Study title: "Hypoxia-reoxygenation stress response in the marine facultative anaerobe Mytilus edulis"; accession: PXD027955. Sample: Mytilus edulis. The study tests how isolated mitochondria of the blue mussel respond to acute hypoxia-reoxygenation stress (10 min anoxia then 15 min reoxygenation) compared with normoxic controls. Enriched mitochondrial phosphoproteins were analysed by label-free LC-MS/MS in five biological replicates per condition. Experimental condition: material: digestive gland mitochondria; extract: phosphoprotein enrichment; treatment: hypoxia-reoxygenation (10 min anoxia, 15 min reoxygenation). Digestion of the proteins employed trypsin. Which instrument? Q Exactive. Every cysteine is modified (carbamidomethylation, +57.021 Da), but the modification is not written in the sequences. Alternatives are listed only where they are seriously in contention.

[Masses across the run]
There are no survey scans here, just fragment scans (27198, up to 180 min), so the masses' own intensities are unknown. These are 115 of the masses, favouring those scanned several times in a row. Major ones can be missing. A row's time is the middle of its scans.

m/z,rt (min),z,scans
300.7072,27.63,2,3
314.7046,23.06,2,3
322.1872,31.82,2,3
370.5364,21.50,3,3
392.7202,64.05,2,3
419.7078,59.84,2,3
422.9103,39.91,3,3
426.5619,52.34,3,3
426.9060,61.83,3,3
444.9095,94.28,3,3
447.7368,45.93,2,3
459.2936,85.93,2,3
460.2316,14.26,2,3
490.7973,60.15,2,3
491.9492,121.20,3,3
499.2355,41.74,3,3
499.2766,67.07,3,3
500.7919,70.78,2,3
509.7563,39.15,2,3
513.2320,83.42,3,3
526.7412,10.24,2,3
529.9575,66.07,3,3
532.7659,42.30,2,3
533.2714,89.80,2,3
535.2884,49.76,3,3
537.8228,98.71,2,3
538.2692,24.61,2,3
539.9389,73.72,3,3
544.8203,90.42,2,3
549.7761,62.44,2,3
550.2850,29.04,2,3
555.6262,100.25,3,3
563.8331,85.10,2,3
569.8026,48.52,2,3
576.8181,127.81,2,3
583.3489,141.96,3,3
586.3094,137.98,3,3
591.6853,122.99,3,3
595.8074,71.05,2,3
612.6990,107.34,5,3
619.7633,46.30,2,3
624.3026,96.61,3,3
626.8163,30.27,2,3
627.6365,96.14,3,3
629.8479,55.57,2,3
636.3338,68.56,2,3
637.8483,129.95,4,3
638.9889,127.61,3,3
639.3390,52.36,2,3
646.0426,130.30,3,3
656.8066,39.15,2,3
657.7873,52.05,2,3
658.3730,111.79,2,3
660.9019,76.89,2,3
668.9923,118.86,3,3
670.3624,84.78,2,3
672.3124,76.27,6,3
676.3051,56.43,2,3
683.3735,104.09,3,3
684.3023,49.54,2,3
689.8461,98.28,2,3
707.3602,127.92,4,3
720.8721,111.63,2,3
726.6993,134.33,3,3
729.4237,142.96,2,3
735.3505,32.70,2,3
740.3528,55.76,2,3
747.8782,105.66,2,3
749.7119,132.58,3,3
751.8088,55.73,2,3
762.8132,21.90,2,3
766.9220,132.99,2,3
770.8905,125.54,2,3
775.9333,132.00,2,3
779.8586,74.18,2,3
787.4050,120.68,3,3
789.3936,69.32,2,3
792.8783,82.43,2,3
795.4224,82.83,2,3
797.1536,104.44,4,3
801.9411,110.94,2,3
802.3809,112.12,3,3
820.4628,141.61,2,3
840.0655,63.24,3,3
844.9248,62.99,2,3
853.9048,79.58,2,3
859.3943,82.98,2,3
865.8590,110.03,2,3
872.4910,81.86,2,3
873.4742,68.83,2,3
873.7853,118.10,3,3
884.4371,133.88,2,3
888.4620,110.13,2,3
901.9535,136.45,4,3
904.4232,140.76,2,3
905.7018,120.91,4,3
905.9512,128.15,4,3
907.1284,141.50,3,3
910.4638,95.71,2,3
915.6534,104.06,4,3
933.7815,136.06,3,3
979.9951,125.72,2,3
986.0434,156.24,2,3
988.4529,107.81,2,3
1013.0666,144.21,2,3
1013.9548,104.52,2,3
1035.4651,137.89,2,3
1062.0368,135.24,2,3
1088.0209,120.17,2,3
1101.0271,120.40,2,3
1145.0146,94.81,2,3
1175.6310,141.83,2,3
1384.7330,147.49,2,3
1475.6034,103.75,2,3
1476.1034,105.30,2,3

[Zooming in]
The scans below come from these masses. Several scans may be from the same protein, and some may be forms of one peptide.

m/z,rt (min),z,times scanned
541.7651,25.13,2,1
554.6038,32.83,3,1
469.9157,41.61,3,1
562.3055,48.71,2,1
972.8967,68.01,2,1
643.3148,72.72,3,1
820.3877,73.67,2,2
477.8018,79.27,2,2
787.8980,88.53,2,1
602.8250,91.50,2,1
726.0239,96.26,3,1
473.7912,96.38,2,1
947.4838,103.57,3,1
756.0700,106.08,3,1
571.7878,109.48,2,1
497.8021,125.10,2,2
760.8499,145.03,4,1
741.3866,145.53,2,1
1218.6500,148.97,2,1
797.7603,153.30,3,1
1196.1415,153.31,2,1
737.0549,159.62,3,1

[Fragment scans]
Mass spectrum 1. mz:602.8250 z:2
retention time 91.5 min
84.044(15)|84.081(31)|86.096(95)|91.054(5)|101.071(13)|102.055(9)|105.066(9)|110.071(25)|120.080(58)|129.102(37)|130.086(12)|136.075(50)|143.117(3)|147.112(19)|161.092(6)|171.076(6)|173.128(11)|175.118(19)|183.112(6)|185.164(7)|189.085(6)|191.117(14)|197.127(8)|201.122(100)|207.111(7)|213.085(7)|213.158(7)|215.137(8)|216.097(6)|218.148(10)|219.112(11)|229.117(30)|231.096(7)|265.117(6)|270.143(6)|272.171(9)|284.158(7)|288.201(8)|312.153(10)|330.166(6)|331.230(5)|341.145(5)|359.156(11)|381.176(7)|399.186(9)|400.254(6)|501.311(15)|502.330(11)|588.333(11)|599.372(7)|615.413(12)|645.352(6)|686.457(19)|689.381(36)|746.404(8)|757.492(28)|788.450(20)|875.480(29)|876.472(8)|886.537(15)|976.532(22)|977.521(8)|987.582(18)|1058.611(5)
Fragment ions:
y1 +K 147.11
y2 +A 218.15
y3 +L 331.23
y5 +EQ 588.33
y6 +T 689.38
y7 +V 788.45
y8 +S 875.48
y9 +T 976.53
b2 +DL 229.12
b3 +T 330.17
y1-H2O 129.10
y1-NH3 130.09
b3-H2O 312.15
b4-H2O 399.19
a2 201.12
int. TS-CO 161.09
int. TS-H2O 171.08
int. TS 189.09
int. LT-H2O 197.13
int. TE-H2O 213.09
int. LT 215.14
int. TE 231.10
int. TEQ-H2O 341.15
int. TEQ 359.16
imm(E-H2O) 84.04
imm(K-NH3) 84.08
imm(L/I) 86.10
imm(Q) 101.07
imm(E) 102.06
Plausible peptides:
1. DLTSVTEQLAK 99%
Probably co-isolated: FATEAAITILR (2+, m/z 603.35): y1 175.12, b2 219.11, y2 288.20, y4 502.33, y5 615.41, y6 686.46, y7 757.49, y8 886.54, y9 987.58, y10 1058.61

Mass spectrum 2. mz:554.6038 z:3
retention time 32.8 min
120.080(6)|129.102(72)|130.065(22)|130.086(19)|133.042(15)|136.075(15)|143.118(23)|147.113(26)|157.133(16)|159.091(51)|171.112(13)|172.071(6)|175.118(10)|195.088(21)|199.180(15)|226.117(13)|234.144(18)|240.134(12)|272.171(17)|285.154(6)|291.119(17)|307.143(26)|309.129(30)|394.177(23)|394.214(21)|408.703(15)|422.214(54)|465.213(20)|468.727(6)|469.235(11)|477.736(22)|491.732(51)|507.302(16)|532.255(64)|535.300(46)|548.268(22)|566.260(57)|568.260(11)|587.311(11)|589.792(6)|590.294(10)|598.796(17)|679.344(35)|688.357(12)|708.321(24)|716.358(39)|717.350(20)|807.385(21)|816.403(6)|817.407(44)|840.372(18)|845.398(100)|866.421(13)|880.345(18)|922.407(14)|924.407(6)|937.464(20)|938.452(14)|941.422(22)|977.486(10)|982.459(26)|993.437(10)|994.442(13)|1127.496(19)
Fragment ions:
y1 +K 147.11
y2 +C 307.14
y4 +PQ 532.26
y7 +GNH 840.37
y8 +T 941.42
y9 +W 1127.50
b2 +HG 195.09
b3 +N 309.13
b4 +L 422.21
b5 +I 535.30
y1-H2O 129.10
y1-NH3 130.09
y8-NH3 924.41
b3-H2O 291.12
a5 507.30
int. GNL 285.15
imm(C(cam)) 133.04
imm(W) 159.09
Plausible peptides:
1. HGNLIWTGNHPQCK 99%
Probably co-isolated: TRDLTEEHITACSK (3+, m/z 554.27): y2 234.14, y3 394.18, y4 465.21, y5 566.26, b5 587.31, y6 679.34, b6 716.36, y7 816.40, b7 845.40, b8 982.46

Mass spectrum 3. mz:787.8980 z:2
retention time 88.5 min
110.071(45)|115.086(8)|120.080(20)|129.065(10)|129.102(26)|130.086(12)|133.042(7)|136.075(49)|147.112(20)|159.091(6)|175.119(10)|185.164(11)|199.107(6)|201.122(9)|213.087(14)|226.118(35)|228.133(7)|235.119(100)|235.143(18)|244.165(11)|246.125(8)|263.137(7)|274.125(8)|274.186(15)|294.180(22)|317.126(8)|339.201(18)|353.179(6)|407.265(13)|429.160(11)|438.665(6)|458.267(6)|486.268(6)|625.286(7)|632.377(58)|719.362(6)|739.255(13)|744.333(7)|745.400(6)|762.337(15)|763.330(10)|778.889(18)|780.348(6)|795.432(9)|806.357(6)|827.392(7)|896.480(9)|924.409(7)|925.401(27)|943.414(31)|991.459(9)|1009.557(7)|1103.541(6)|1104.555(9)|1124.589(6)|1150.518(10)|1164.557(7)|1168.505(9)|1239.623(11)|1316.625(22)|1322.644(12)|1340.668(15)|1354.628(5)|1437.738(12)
Fragment ions:
y1 +K 147.11
y2 +F 294.18
y3 +L 407.27
y5 +PQ 632.38
y6 +Y 795.43
y7 +T 896.48
y8 +L 1009.56
y9 +D 1124.59
y10 +D 1239.62
y11 +T 1340.67
y12 +P 1437.74
y12++ 719.36
b2 +HP 235.12
b7 780.35
b8 +Y 943.41
b10 +PQ 1168.51
y1-H2O 129.10
y1-NH3 130.09
y11-H2O 1322.64
b7-H2O 762.34
b8-H2O 925.40
b10-H2O 1150.52
p-H2O++ 778.89
int. PT 199.11
int. PQ 226.12
int. PQL 339.20
int. PTDD 429.16
int. PQLF 486.27
imm(H) 110.07
imm(F) 120.08
imm(Y) 136.08
Plausible peptides:
1. HPTDDLTYPQLFK 99%

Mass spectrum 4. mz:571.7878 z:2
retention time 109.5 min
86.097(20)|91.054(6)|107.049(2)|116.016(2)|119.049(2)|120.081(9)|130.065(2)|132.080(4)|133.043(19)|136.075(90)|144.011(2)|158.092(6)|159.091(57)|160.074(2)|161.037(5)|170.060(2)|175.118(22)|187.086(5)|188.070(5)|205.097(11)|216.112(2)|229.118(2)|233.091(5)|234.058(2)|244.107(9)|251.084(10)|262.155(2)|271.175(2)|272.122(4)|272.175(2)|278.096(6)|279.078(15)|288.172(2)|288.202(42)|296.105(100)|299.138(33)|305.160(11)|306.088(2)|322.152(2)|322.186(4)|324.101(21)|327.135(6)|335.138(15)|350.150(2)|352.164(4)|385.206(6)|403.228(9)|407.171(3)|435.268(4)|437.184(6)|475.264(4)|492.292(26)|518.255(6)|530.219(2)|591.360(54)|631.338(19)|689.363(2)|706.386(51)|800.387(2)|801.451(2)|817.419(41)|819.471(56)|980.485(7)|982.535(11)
Fragment ions:
y1 +R 175.12
y2 +F 322.19
y3 +L 435.27
y4 +G 492.29
y5 +V 591.36
y6 +D 706.39
y7 +L 819.47
y8 +Y 982.54
b2 +CY 324.10
b3 +L 437.18
y1-NH3 158.09
y2-NH3 305.16
y4-NH3 475.26
y6-NH3 689.36
b2-H2O 306.09
a1 133.04
a2 296.11
int. LD 229.12
int. DVG 272.12
int. LDVG 385.21
imm(L/I) 86.10
imm(F) 120.08
imm(Y) 136.08
Plausible peptides:
1. CYLDVGLFR 99%
Probably co-isolated: YYWLDDIR (2+, m/z 572.28): y2 288.20, b2 327.14, y3 403.23, y4 518.26, y5 631.34, y6 817.42, y7 980.49

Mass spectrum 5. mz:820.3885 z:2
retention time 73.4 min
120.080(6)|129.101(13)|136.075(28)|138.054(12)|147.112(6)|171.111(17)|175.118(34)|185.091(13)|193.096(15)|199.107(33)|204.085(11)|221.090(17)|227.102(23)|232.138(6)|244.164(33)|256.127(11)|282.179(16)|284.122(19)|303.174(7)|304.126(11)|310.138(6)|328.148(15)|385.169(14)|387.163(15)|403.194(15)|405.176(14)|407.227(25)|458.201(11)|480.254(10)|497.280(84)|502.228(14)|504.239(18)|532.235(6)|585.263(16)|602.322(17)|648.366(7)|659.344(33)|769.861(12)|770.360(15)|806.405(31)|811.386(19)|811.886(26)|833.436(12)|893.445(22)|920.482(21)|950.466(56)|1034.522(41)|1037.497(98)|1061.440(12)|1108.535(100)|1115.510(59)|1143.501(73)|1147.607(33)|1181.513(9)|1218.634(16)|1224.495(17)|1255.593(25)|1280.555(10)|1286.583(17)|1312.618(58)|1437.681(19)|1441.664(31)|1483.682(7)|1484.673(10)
Fragment ions:
y1 +R 175.12
y2 +G 232.14
y3 +A 303.17
y6 +PTT 602.32
y7 +G 659.34
y8 +F 806.41
y9 +S 893.45
y10 +G 950.47
y11 +S 1037.50
y12 +A 1108.54
y13 +F 1255.59
y14 +G 1312.62
y15 +E 1441.66
y16++ +P 769.86
b2 +TP 199.11
b3 +E 328.15
b4 +G 385.17
b5 +F 532.24
b3-H2O 310.14
b6-H2O 585.26
a2 171.11
a5 504.24
p-H2O++ 811.39
int. PE 227.10
int. GPT 256.13
int. PEG 284.12
int. FGPT 403.19
int. EGFA 405.18
int. PEGFA 502.23
imm(F) 120.08
y16++ M+1 770.36
p-H2O++ M+1 811.89
Plausible peptides:
1. TPEGFASGSFGPTTAGR 75%

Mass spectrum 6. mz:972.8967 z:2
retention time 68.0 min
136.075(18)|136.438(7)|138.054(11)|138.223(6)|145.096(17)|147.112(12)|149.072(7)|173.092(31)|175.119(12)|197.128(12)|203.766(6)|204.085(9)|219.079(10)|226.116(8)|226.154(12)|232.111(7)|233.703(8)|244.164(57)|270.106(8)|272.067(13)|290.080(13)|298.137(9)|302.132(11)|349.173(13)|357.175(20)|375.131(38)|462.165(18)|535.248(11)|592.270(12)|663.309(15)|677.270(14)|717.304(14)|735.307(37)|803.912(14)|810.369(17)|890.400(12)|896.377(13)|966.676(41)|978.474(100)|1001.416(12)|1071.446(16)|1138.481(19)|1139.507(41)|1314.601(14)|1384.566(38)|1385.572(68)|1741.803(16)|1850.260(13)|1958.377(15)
Fragment ions:
y1 +K 147.11
y2 +P 244.16
y7 810.37
y9 +PA 978.47
y10 +C 1138.48
y12 +DM 1384.57
b2 +TA 173.09
b3 +E 302.13
b4 +C 462.17
y2-H2O 226.15
a2 145.10
int. CVD 375.13
imm(Y) 136.08
Plausible peptides:
1. TAECVDMCPAYCAATPK 99%

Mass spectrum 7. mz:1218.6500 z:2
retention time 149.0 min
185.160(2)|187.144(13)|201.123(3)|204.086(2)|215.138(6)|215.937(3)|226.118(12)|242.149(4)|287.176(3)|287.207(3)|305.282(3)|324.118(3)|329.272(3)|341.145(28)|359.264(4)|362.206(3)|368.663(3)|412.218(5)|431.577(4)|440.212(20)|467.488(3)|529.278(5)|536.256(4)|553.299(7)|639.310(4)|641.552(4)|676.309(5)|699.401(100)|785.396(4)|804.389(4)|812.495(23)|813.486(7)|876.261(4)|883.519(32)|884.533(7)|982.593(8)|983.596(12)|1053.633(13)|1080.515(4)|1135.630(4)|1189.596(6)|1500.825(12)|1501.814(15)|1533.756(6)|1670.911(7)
Fragment ions:
y3 +VLK 359.26
y6 +PQD 699.40
y7 +L 812.50
y8 +A 883.52
y9 +V 982.59
y10 +A 1053.63
y13 +FNW 1500.83
y15 +GI 1670.91
b2 +TL 215.14
b3 +F 362.21
b6-H2O 529.28
b7-H2O 676.31
a2 187.14
int. PQ 226.12
int. AGI 242.15
int. PQD 341.15
int. PQDV 440.21
int. PQDVL 553.30
y9 M+1 983.60
Plausible peptides:
1. TLFAGGM[+15.9949]AGIFNWAVALPQDVLK as its M+1 isotope 90%

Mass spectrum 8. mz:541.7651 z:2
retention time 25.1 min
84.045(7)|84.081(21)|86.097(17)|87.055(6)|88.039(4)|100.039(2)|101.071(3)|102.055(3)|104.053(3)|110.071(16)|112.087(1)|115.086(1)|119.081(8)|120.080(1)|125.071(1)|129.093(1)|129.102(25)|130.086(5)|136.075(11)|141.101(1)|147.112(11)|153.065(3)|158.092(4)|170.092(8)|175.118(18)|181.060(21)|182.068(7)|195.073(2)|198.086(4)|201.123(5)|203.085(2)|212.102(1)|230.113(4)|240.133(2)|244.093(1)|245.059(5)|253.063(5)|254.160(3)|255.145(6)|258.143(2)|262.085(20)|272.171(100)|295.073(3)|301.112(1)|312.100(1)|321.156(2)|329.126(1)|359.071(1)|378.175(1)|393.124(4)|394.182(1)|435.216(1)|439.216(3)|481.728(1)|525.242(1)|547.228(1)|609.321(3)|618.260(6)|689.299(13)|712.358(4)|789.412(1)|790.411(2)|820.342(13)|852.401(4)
Fragment ions:
y1 +K 147.11
y3 +YE 439.22
y5 +GL 609.32
y7 +NE 852.40
b2 +TQ 230.11
y1-H2O 129.10
y1-NH3 130.09
y2-H2O 258.14
y8-H2O++ 481.73
b2-H2O 212.10
imm(E-H2O) 84.05
imm(K-NH3) 84.08
imm(L/I) 86.10
imm(N) 87.06
imm(Q) 101.07
imm(E) 102.06
imm(Y) 136.08
Plausible peptides:
1. TQNEGLYEK as its M+1 isotope 60%

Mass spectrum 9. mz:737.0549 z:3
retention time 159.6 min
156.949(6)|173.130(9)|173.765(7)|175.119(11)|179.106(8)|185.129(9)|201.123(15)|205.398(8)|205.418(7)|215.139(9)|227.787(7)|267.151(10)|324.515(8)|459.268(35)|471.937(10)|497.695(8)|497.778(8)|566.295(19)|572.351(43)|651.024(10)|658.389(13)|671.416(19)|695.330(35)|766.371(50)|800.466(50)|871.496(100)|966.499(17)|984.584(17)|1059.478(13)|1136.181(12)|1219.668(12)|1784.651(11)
Fragment ions:
y1 +R 175.12
y4 +ANV 459.27
y5 +L 572.35
y6 +V 671.42
y7 +E 800.47
y8 +A 871.50
y9 +I 984.58
b7-H2O 566.30
a2 215.14
int. IA 185.13
Plausible peptides:
1. EIGGLGGFMQSFIAEVLANVR as its M+1 isotope 90%

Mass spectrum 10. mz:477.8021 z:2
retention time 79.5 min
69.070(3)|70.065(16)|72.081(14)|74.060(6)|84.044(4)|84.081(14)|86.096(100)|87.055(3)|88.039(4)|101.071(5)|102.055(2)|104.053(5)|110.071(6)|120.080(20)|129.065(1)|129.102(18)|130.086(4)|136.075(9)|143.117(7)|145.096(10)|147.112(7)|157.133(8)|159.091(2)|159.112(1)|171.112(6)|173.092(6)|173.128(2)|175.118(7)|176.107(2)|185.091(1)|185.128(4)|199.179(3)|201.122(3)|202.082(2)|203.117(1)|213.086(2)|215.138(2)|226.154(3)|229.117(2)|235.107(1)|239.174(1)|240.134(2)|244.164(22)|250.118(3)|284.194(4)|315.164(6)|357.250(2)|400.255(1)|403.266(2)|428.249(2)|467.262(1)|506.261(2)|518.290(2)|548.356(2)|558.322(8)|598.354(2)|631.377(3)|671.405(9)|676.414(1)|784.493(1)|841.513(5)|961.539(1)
Fragment ions:
y1 +K 147.11
y2 +P 244.16
y3 +I 357.25
y5 +SN 558.32
y6 +L 671.41
y7 +L 784.49
y8 +G 841.51
b2 +LG 171.11
b3 +L 284.19
b6 +LSN 598.35
y1-H2O 129.10
y1-NH3 130.09
y2-H2O 226.15
a2 143.12
int. LS-CO 173.13
int. LS 201.12
int. SN 202.08
int. LSN 315.16
int. LLSN 428.25
imm(P) 70.07
imm(K-NH3) 84.08
imm(L/I) 86.10
imm(N) 87.06
Plausible peptides:
1. LGLLSNIPK 99%

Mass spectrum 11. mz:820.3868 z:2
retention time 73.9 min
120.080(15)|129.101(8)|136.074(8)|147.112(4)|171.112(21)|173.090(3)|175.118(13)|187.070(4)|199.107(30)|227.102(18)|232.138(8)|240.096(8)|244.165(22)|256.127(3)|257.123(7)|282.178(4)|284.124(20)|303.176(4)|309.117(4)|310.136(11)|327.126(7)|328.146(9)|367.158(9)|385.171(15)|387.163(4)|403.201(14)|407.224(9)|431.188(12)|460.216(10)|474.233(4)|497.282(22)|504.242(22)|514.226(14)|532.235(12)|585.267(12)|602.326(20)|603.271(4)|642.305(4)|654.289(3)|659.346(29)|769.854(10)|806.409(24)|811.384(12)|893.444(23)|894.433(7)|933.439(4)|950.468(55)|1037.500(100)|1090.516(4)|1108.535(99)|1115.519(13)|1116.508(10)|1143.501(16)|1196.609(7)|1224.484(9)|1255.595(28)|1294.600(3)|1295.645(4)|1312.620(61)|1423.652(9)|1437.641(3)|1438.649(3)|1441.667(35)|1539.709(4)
Fragment ions:
y1 +R 175.12
y2 +G 232.14
y3 +A 303.18
y6 +PTT 602.33
y7 +G 659.35
y8 +F 806.41
y9 +S 893.44
y10 +G 950.47
y11 +S 1037.50
y12 +A 1108.54
y13 +F 1255.60
y14 +G 1312.62
y15 +E 1441.67
y16++ +P 769.85
b2 +TP 199.11
b3 +E 328.15
b4 +G 385.17
b5 +F 532.24
b6 +A 603.27
y10-NH3 933.44
y12-H2O 1090.52
y14-H2O 1294.60
y15-H2O 1423.65
b3-H2O 310.14
b4-H2O 367.16
b5-H2O 514.23
b6-H2O 585.27
a2 171.11
a5 504.24
p-H2O++ 811.38
int. TA 173.09
int. EG 187.07
int. PE 227.10
int. GPT 256.13
int. PEG 284.12
int. PEGF 431.19
imm(F) 120.08
Plausible peptides:
1. TPEGFASGSFGPTTAGR 75%

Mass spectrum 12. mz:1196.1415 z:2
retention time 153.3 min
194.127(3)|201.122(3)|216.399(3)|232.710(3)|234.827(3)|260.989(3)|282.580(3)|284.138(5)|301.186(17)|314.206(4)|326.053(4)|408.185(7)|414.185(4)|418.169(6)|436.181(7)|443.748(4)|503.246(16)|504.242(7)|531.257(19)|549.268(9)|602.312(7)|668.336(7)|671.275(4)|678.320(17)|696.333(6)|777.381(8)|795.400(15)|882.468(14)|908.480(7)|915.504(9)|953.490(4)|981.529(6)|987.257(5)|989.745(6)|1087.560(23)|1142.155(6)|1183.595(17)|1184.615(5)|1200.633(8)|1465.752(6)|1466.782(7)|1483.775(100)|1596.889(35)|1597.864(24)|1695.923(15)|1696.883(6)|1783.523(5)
Fragment ions:
y3 +GPK 301.19
y5 +SD 503.25
y6 +V 602.31
y9 +SLL 915.50
y11 +GD 1087.56
y12 +L 1200.63
y14 +PW 1483.78
y16 +VL 1695.92
b5 436.18
b6 +L 549.27
b7 +F 696.33
b8 +V 795.40
b9 +L 908.48
y14-H2O 1465.75
b5-H2O 418.17
b6-H2O 531.26
b7-H2O 678.32
a5 408.19
a7 668.34
int. SL 201.12
int. PW 284.14
int. SLL 314.21
Plausible peptides:
1. SGAGYLFVLPWLGDSLLVSDGPK 90%

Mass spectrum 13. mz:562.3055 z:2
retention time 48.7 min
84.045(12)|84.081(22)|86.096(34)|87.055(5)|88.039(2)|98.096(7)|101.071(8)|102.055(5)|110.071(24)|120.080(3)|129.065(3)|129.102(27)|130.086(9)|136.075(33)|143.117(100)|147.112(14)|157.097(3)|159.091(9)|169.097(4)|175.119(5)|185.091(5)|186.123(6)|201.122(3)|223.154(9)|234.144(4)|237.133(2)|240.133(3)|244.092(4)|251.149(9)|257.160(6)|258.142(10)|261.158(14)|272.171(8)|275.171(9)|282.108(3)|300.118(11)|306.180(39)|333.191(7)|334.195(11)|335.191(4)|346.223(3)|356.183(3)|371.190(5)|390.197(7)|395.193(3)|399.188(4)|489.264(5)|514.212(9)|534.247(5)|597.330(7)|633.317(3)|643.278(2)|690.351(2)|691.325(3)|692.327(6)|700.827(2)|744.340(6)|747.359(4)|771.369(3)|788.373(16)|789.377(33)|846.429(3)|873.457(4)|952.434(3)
Fragment ions:
y1 +K 147.11
y2 +S 234.14
y3 +T 335.19
y5 +YV 597.33
y7 +IY 873.46
b2 +HL 251.15
b5 +IYY 690.35
b8++ +VTS 489.26
y1-H2O 129.10
y1-NH3 130.09
b3-H2O 346.22
a2 223.15
imm(K-NH3) 84.08
imm(L/I) 86.10
imm(H) 110.07
imm(Y) 136.08
Plausible peptides:
1. HLIYYVTSK 90%

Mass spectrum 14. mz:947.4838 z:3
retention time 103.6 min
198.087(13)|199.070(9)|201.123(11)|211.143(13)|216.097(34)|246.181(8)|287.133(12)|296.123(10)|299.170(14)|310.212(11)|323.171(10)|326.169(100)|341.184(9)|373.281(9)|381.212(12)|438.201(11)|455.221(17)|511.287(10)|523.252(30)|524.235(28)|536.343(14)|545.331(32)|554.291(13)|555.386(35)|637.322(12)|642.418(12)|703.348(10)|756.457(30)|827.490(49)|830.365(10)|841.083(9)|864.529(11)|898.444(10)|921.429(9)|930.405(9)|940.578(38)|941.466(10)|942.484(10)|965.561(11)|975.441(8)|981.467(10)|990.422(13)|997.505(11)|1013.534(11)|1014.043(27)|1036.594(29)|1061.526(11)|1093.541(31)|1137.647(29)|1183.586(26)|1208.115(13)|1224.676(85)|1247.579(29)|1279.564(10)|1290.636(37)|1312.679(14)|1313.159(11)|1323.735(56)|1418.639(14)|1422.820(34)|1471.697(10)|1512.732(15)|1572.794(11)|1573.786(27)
Fragment ions:
y2 +VK 246.18
y5 +PLV 555.39
y6 +S 642.42
y7 +N 756.46
y8 +A 827.49
y9 +L 940.58
y14 1572.79
y18++ 1013.53
y19++ +C 1093.54
y23++ 1312.68
b2 +QS 216.10
b2-H2O 198.09
b2-NH3 199.07
b3-NH3 296.12
b5-H2O 523.25
b5-NH3 524.24
b6-NH3 637.32
p-NH3+++ 941.47
int. LAN 299.17
int. PLV 310.21
int. PID 326.17
y18++ M+1 1014.04
y14 M+1 1573.79
Plausible peptides:
1. QSPIDICPDKITCDQQLANSPLVVK as its M+1 isotope 90%

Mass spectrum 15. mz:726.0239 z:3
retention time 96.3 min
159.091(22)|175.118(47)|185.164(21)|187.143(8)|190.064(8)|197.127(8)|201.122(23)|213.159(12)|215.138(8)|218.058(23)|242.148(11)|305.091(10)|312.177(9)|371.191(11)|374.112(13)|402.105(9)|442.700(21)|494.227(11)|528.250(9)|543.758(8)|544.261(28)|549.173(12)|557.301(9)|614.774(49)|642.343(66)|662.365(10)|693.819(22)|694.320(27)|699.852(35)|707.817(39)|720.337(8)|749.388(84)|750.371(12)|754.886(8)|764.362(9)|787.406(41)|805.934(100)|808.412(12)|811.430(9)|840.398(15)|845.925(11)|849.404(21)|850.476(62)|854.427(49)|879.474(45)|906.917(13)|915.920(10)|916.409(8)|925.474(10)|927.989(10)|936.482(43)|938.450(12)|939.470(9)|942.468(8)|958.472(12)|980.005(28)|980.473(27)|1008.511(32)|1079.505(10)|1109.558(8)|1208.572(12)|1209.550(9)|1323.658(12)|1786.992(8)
Fragment ions:
y1 +R 175.12
y5 557.30
y8 +PPV 850.48
y11++ +NYR 642.34
y12++ +D 699.85
y13++ +V 749.39
y14++ +I 805.93
y15++ +F 879.47
y16++ +N 936.48
y17++ +S 980.01
y18++ +G 1008.51
b2 +CG 218.06
b3 +S 305.09
y16-NH3++ 927.99
b4-NH3 402.11
b5-NH3 549.17
a2 190.06
p-NH3+++ 720.34
int. IV-CO 185.16
int. PV 197.13
int. IV 213.16
Plausible peptides:
1. CGSNFIVDNYRPPVPLGDR 99%

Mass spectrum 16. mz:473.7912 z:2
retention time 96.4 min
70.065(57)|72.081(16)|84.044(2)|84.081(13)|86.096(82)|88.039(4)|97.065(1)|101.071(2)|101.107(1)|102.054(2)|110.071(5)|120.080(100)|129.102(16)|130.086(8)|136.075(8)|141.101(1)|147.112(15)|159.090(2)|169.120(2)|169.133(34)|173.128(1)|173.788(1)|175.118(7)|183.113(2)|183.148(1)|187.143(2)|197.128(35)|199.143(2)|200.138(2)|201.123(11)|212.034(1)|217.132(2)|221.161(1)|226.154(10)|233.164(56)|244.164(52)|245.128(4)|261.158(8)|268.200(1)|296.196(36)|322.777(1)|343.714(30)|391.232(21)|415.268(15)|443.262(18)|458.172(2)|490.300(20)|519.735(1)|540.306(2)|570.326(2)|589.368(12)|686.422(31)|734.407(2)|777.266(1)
Fragment ions:
y1 +K 147.11
y2 +P 244.16
y3 +F 391.23
y4 +V 490.30
y5 +V 589.37
y6 +P 686.42
y6++ 343.71
b2 +LF 261.16
y1-H2O 129.10
y1-NH3 130.09
y2-H2O 226.15
a2 233.16
int. PV-CO 169.13
int. PV 197.13
int. VV 199.14
int. FP-CO 217.13
int. FP 245.13
int. PVV 296.20
int. FPVV 443.26
imm(P) 70.07
imm(V) 72.08
imm(K-NH3) 84.08
imm(L/I) 86.10
imm(K) 101.11
imm(F) 120.08
Plausible peptides:
1. LFPVVFPK 99%

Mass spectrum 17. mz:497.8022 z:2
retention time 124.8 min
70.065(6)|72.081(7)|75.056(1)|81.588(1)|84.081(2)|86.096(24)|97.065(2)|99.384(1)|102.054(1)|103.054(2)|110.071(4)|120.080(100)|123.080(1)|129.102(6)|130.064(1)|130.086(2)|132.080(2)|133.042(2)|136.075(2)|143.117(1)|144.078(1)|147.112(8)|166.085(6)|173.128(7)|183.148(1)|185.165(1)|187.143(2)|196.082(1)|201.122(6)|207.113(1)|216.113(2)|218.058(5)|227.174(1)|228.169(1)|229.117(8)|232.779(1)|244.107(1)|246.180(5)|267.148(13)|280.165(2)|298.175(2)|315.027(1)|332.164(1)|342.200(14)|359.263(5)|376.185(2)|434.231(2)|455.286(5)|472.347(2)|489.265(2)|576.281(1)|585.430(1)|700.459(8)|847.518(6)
Fragment ions:
y1 +K 147.11
y2 +V 246.18
y3 +L 359.26
y4 +L 472.35
y5 +I 585.43
y6 +D 700.46
y7 +F 847.52
y1-H2O 129.10
y1-NH3 130.09
y2-H2O 228.17
a2 267.15
int. DI-CO 201.12
int. IL 227.17
int. DI 229.12
int. DIL 342.20
int. FDI 376.19
int. DILL 455.29
int. FDIL 489.27
imm(V) 72.08
imm(K-NH3) 84.08
imm(L/I) 86.10
imm(F) 120.08
Plausible peptides:
1. FFDILLVK 99%

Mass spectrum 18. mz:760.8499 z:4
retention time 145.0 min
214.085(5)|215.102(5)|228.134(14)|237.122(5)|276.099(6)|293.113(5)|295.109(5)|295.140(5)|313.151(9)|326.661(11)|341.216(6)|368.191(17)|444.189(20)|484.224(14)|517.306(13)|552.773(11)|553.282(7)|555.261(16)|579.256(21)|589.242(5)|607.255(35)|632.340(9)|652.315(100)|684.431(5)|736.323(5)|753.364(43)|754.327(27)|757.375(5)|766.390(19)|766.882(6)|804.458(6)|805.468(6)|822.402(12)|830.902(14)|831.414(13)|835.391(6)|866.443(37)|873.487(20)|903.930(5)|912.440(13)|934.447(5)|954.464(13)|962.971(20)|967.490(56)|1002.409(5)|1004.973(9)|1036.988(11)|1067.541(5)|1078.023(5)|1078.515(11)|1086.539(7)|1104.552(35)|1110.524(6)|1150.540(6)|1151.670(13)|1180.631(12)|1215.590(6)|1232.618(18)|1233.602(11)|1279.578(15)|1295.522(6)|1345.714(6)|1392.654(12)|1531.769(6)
Fragment ions:
y4 484.22
y5 +A 555.26
y6 +P 652.32
y6++ 326.66
y7 +T 753.36
y8 +L 866.44
y9 +T 967.49
y10 +H 1104.55
y10++ 552.77
y11 +Q 1232.62
y13 +WL 1531.77
y13++ 766.39
y14++ +E 830.90
y15++ +Y 912.44
y16++ +T 962.97
b2 +DV 215.10
y10-H2O 1086.54
y11-NH3 1215.59
y13-H2O++ 757.38
y14-NH3++ 822.40
y15-NH3++ 903.93
y16-NH3++ 954.46
int. SGM 276.10
int. YE 293.11
int. MY 295.11
int. PASG 313.15
int. PASGM 444.19
int. PASGMY 607.26
Plausible peptides:
1. DVPASGMYFM[+15.9949]TYEWLQHTLTPAGHDR as its M+1 isotope 50%
2. DVPASGM[+15.9949]YFMTYEWLQHTLTPAGHDR as its M+1 isotope 45%
Localization is not certain.

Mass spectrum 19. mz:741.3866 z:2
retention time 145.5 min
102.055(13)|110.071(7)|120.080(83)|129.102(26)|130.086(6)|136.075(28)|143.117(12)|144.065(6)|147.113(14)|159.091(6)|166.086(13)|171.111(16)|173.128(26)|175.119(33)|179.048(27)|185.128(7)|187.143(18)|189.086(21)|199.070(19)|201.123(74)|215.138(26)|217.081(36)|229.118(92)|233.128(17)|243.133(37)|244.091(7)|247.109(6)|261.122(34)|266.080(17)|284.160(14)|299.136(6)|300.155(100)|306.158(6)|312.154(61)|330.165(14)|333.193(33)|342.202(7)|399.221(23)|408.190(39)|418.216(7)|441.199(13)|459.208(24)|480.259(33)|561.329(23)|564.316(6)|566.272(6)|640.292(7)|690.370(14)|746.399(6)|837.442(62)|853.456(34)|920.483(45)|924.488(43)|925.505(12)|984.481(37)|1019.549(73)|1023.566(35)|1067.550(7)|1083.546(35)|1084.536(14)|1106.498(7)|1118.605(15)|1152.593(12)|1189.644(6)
Fragment ions:
y1 +K 147.11
y2 +W 333.19
y3 +F 480.26
y6 +LPY 853.46
y7 +A 924.49
y8 +V 1023.57
y9 +E 1152.59
b2 +DT 217.08
b3 +L 330.17
b4 +E 459.21
y1-H2O 129.10
y1-NH3 130.09
b2-H2O 199.07
b3-H2O 312.15
b4-H2O 441.20
a2 189.09
int. EVA 300.16
int. LEV 342.20
int. PYF 408.19
imm(E) 102.06
imm(F) 120.08
imm(Y) 136.08
imm(W) 159.09
Plausible peptides:
1. DTLEVALPYFWK 75%

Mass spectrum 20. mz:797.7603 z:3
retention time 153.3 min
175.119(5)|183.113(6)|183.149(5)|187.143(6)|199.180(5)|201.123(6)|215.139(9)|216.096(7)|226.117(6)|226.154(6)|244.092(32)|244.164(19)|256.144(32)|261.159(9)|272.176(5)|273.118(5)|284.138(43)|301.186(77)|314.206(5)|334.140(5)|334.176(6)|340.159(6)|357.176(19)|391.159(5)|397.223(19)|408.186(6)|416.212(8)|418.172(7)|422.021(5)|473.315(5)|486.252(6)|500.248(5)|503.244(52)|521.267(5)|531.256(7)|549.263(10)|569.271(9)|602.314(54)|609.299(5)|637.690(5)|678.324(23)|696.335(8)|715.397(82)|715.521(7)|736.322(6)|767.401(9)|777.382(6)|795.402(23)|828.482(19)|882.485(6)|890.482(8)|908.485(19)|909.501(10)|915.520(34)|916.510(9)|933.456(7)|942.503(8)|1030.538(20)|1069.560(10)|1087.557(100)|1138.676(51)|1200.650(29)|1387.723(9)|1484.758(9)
Same neutral mass as scan 12, at another charge and at about the same time. Recurring here: scan 12's b8, b9, y3, y5, y6, y9, y11 and y12.
Fragment ions:
y2 +PK 244.16
y3 +G 301.19
y4 +D 416.21
y5 +S 503.24
y6 +V 602.31
y7 +L 715.40
y8 +L 828.48
y9 +S 915.52
y10 +D 1030.54
y11 +G 1087.56
y12 +L 1200.65
b3 +SGA 216.10
b4 +G 273.12
b6 +YL 549.26
b7 +F 696.34
b8 +V 795.40
b9 +L 908.49
y2-H2O 226.15
y11-H2O 1069.56
b5-H2O 418.17
b6-H2O 531.26
b7-H2O 678.32
b8-H2O 777.38
b9-H2O 890.48
a6 521.27
a8 767.40
int. SL-H2O 183.11
int. SL 201.12
int. PW-CO 256.14
int. LF 261.16
int. PW 284.14
int. SLL 314.21
int. GYL 334.18
int. LPW 397.22
int. PWLGD 569.27
Plausible peptides:
1. SGAGYLFVLPWLGDSLLVSDGPK 99%

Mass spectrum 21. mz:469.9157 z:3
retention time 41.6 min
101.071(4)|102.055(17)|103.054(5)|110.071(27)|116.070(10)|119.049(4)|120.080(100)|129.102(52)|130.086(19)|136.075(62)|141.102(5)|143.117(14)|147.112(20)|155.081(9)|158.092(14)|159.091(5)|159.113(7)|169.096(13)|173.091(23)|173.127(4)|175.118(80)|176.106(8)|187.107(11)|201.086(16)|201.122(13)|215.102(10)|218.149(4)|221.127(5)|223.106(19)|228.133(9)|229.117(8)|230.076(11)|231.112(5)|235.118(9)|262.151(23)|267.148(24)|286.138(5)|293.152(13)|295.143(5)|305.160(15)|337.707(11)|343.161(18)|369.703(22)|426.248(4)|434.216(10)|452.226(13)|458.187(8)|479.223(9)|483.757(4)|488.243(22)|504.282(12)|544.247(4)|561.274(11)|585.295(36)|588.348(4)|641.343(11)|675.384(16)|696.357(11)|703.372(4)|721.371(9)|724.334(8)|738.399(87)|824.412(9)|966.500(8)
Fragment ions:
y1 +R 175.12
y4 +SNK 504.28
y5 +H 641.34
y6 +P 738.40
y6++ 369.70
y7++ +I 426.25
y8 +D 966.50
y8++ 483.76
b2 +VD 215.10
y1-NH3 158.09
y6-NH3 721.37
a2 187.11
int. GGL 228.13
int. DGG 230.08
int. GLD 286.14
int. DGGL 343.16
imm(H) 110.07
Plausible peptides:
1. VDGGLDIPHSNKR 99%

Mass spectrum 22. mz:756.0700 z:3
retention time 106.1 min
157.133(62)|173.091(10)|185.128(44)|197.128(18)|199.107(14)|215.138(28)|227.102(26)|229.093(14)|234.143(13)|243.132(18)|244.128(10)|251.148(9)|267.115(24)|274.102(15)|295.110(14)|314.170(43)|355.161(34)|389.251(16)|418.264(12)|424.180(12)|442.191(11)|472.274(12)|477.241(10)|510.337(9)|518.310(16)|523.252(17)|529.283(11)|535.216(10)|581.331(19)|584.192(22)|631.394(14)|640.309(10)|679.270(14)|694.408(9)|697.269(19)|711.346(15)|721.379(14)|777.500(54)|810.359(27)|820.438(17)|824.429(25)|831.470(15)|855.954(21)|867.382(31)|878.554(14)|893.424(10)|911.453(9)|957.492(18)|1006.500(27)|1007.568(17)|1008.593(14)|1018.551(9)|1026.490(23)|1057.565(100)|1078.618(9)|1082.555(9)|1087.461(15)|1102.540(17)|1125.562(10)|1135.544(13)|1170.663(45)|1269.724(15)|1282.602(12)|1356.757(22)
Fragment ions:
y2 +SK 234.14
y4 +AL 418.26
y5 +Y 581.33
y6 +L 694.41
y7 +H 831.47
y9 +PE 1057.57
y9++ 529.28
y10 +L 1170.66
y11 +V 1269.72
y12 +S 1356.76
y15++ +PEQ 855.95
b2 +AI 185.13
b3 +E 314.17
b8-NH3 893.42
a2 157.13
int. PEQ 355.16
int. PEQS 442.19
int. LPEH 477.24
int. PEHLY 640.31
int. PEHLYA 711.35
Plausible peptides:
1. AIEIEPEQSVLPEHLYALSK 99%

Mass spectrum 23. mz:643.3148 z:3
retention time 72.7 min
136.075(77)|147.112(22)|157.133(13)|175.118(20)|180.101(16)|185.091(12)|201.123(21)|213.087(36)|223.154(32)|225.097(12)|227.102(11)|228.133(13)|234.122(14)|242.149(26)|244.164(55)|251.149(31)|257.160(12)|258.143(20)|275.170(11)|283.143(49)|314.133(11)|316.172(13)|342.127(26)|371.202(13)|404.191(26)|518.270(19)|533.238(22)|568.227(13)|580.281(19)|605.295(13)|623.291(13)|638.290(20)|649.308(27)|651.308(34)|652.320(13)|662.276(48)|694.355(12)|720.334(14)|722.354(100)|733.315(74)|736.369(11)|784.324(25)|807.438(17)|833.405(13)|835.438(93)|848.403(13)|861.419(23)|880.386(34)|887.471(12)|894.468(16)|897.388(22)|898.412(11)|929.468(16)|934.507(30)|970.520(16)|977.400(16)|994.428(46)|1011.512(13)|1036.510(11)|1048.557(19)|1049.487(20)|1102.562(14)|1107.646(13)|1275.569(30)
Fragment ions:
y1 +K 147.11
y2 +P 244.16
y3 +C 404.19
y4 +E 533.24
y5 +E 662.28
y6 +A 733.32
y7 +F 880.39
y8 +N 994.43
b2 +VQ 228.13
b6 580.28
b8 +AA 722.35
b9 +L 835.44
b10 +V 934.51
b11 +N 1048.56
y8-NH3 977.40
a8 694.36
a9 807.44
Plausible peptides:
1. VQSHGAAALVNFAEECPK 99%

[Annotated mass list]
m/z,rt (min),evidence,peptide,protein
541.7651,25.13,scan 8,TQNEGLYEK as its M+1 isotope (uncertain),"IPO5 (A0A8S3VRB9), if the peptide is right"
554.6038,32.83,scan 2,HGNLIWTGNHPQCK,Nose resistant-to-fluoxetine protein N-terminal domain-containing protein (A0A8S3TDZ8)
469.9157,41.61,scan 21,VDGGLDIPHSNKR,RP-L5e (A0A8S3U208)
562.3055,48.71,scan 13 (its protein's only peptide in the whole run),HLIYYVTSK,FAF1 (A0A8S3RUB8) (rests on one peptide)
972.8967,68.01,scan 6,TAECVDMCPAYCAATPK,Tyrosine-protein kinase receptor (A0A8S3TYS2)
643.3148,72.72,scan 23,VQSHGAAALVNFAEECPK,IPO5 (A0A8S3VRB9)
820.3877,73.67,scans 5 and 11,TPEGFASGSFGPTTAGR (uncertain),-
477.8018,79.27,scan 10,LGLLSNIPK,Nose resistant-to-fluoxetine protein N-terminal domain-containing protein (A0A8S3TDZ8)
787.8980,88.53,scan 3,HPTDDLTYPQLFK,SLC25A20_29 (A0A8S3RPJ2)
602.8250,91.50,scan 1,DLTSVTEQLAK,RANGAP1 (A0A8S3SIB2)
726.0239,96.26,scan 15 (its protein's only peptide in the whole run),CGSNFIVDNYRPPVPLGDR,Carbonic anhydrase (A0A8S3URW3) (rests on one peptide)
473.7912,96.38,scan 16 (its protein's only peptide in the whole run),LFPVVFPK,Uncharacterized protein (A0A8S3SV90) (rests on one peptide)
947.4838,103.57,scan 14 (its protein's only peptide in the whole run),QSPIDICPDKITCDQQLANSPLVVK as its M+1 isotope,Carbonic anhydrase (A0A8S3URW3) (rests on one peptide)
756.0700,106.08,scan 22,AIEIEPEQSVLPEHLYALSK,IPO5 (A0A8S3VRB9)
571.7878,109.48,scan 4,CYLDVGLFR,RP-L5e (A0A8S3U208)
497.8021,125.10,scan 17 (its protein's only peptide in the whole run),FFDILLVK,PDCD6 (A0A8S3Q8U1) (rests on one peptide)
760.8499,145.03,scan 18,DVPASGMYFM[+15.9949]TYEWLQHTLTPAGHDR as its M+1 isotope (site uncertain),SLC25A20_29 (A0A8S3RPJ2)
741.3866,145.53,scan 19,DTLEVALPYFWK (uncertain),-
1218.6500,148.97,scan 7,TLFAGGM[+15.9949]AGIFNWAVALPQDVLK as its M+1 isotope,SLC25A20_29 (A0A8S3RPJ2)
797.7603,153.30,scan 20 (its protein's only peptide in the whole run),SGAGYLFVLPWLGDSLLVSDGPK,CYP4B1 (A0A8S3UFK1) (rests on one peptide)
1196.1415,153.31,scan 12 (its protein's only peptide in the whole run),SGAGYLFVLPWLGDSLLVSDGPK,CYP4B1 (A0A8S3UFK1) (rests on one peptide)
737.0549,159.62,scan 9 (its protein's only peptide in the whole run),EIGGLGGFMQSFIAEVLANVR as its M+1 isotope,Uncharacterized protein (A0A8S3SV90) (rests on one peptide)

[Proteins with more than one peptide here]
- Scans 2 and 10: 2 peptides of Nose resistant-to-fluoxetine protein N-terminal domain-containing protein (MEDL_44452, A0A8S3TDZ8). These scans cover residues 140-153 and 292-300 of its 397 residues.
- Scans 3, 7 and 18: 3 peptides of SLC25A20_29 (MEDL_25541, A0A8S3RPJ2). These scans cover residues 100-112, 176-201 and 209-231 of its 298 residues.
- Scans 4 and 21: 2 peptides of RP-L5e (MEDL_49987, A0A8S3U208). These scans cover residues 48-56 and 71-83 of its 339 residues.
- Scans 9 and 16: 2 peptides of Uncharacterized protein (MEDL_38135, A0A8S3SV90). These scans cover residues 255-262 and 300-320 of its 394 residues.
- Scans 14 and 15: 2 peptides of Carbonic anhydrase (MEDL_57144, A0A8S3URW3). These scans cover residues 26-50 and 230-248 of its 256 residues.
- Scans 22 and 23: 2 peptides of IPO5 (MEDL_68270, A0A8S3VRB9). These scans cover residues 455-472 and 753-772 of its 1093 residues. Scan 8 may belong here too.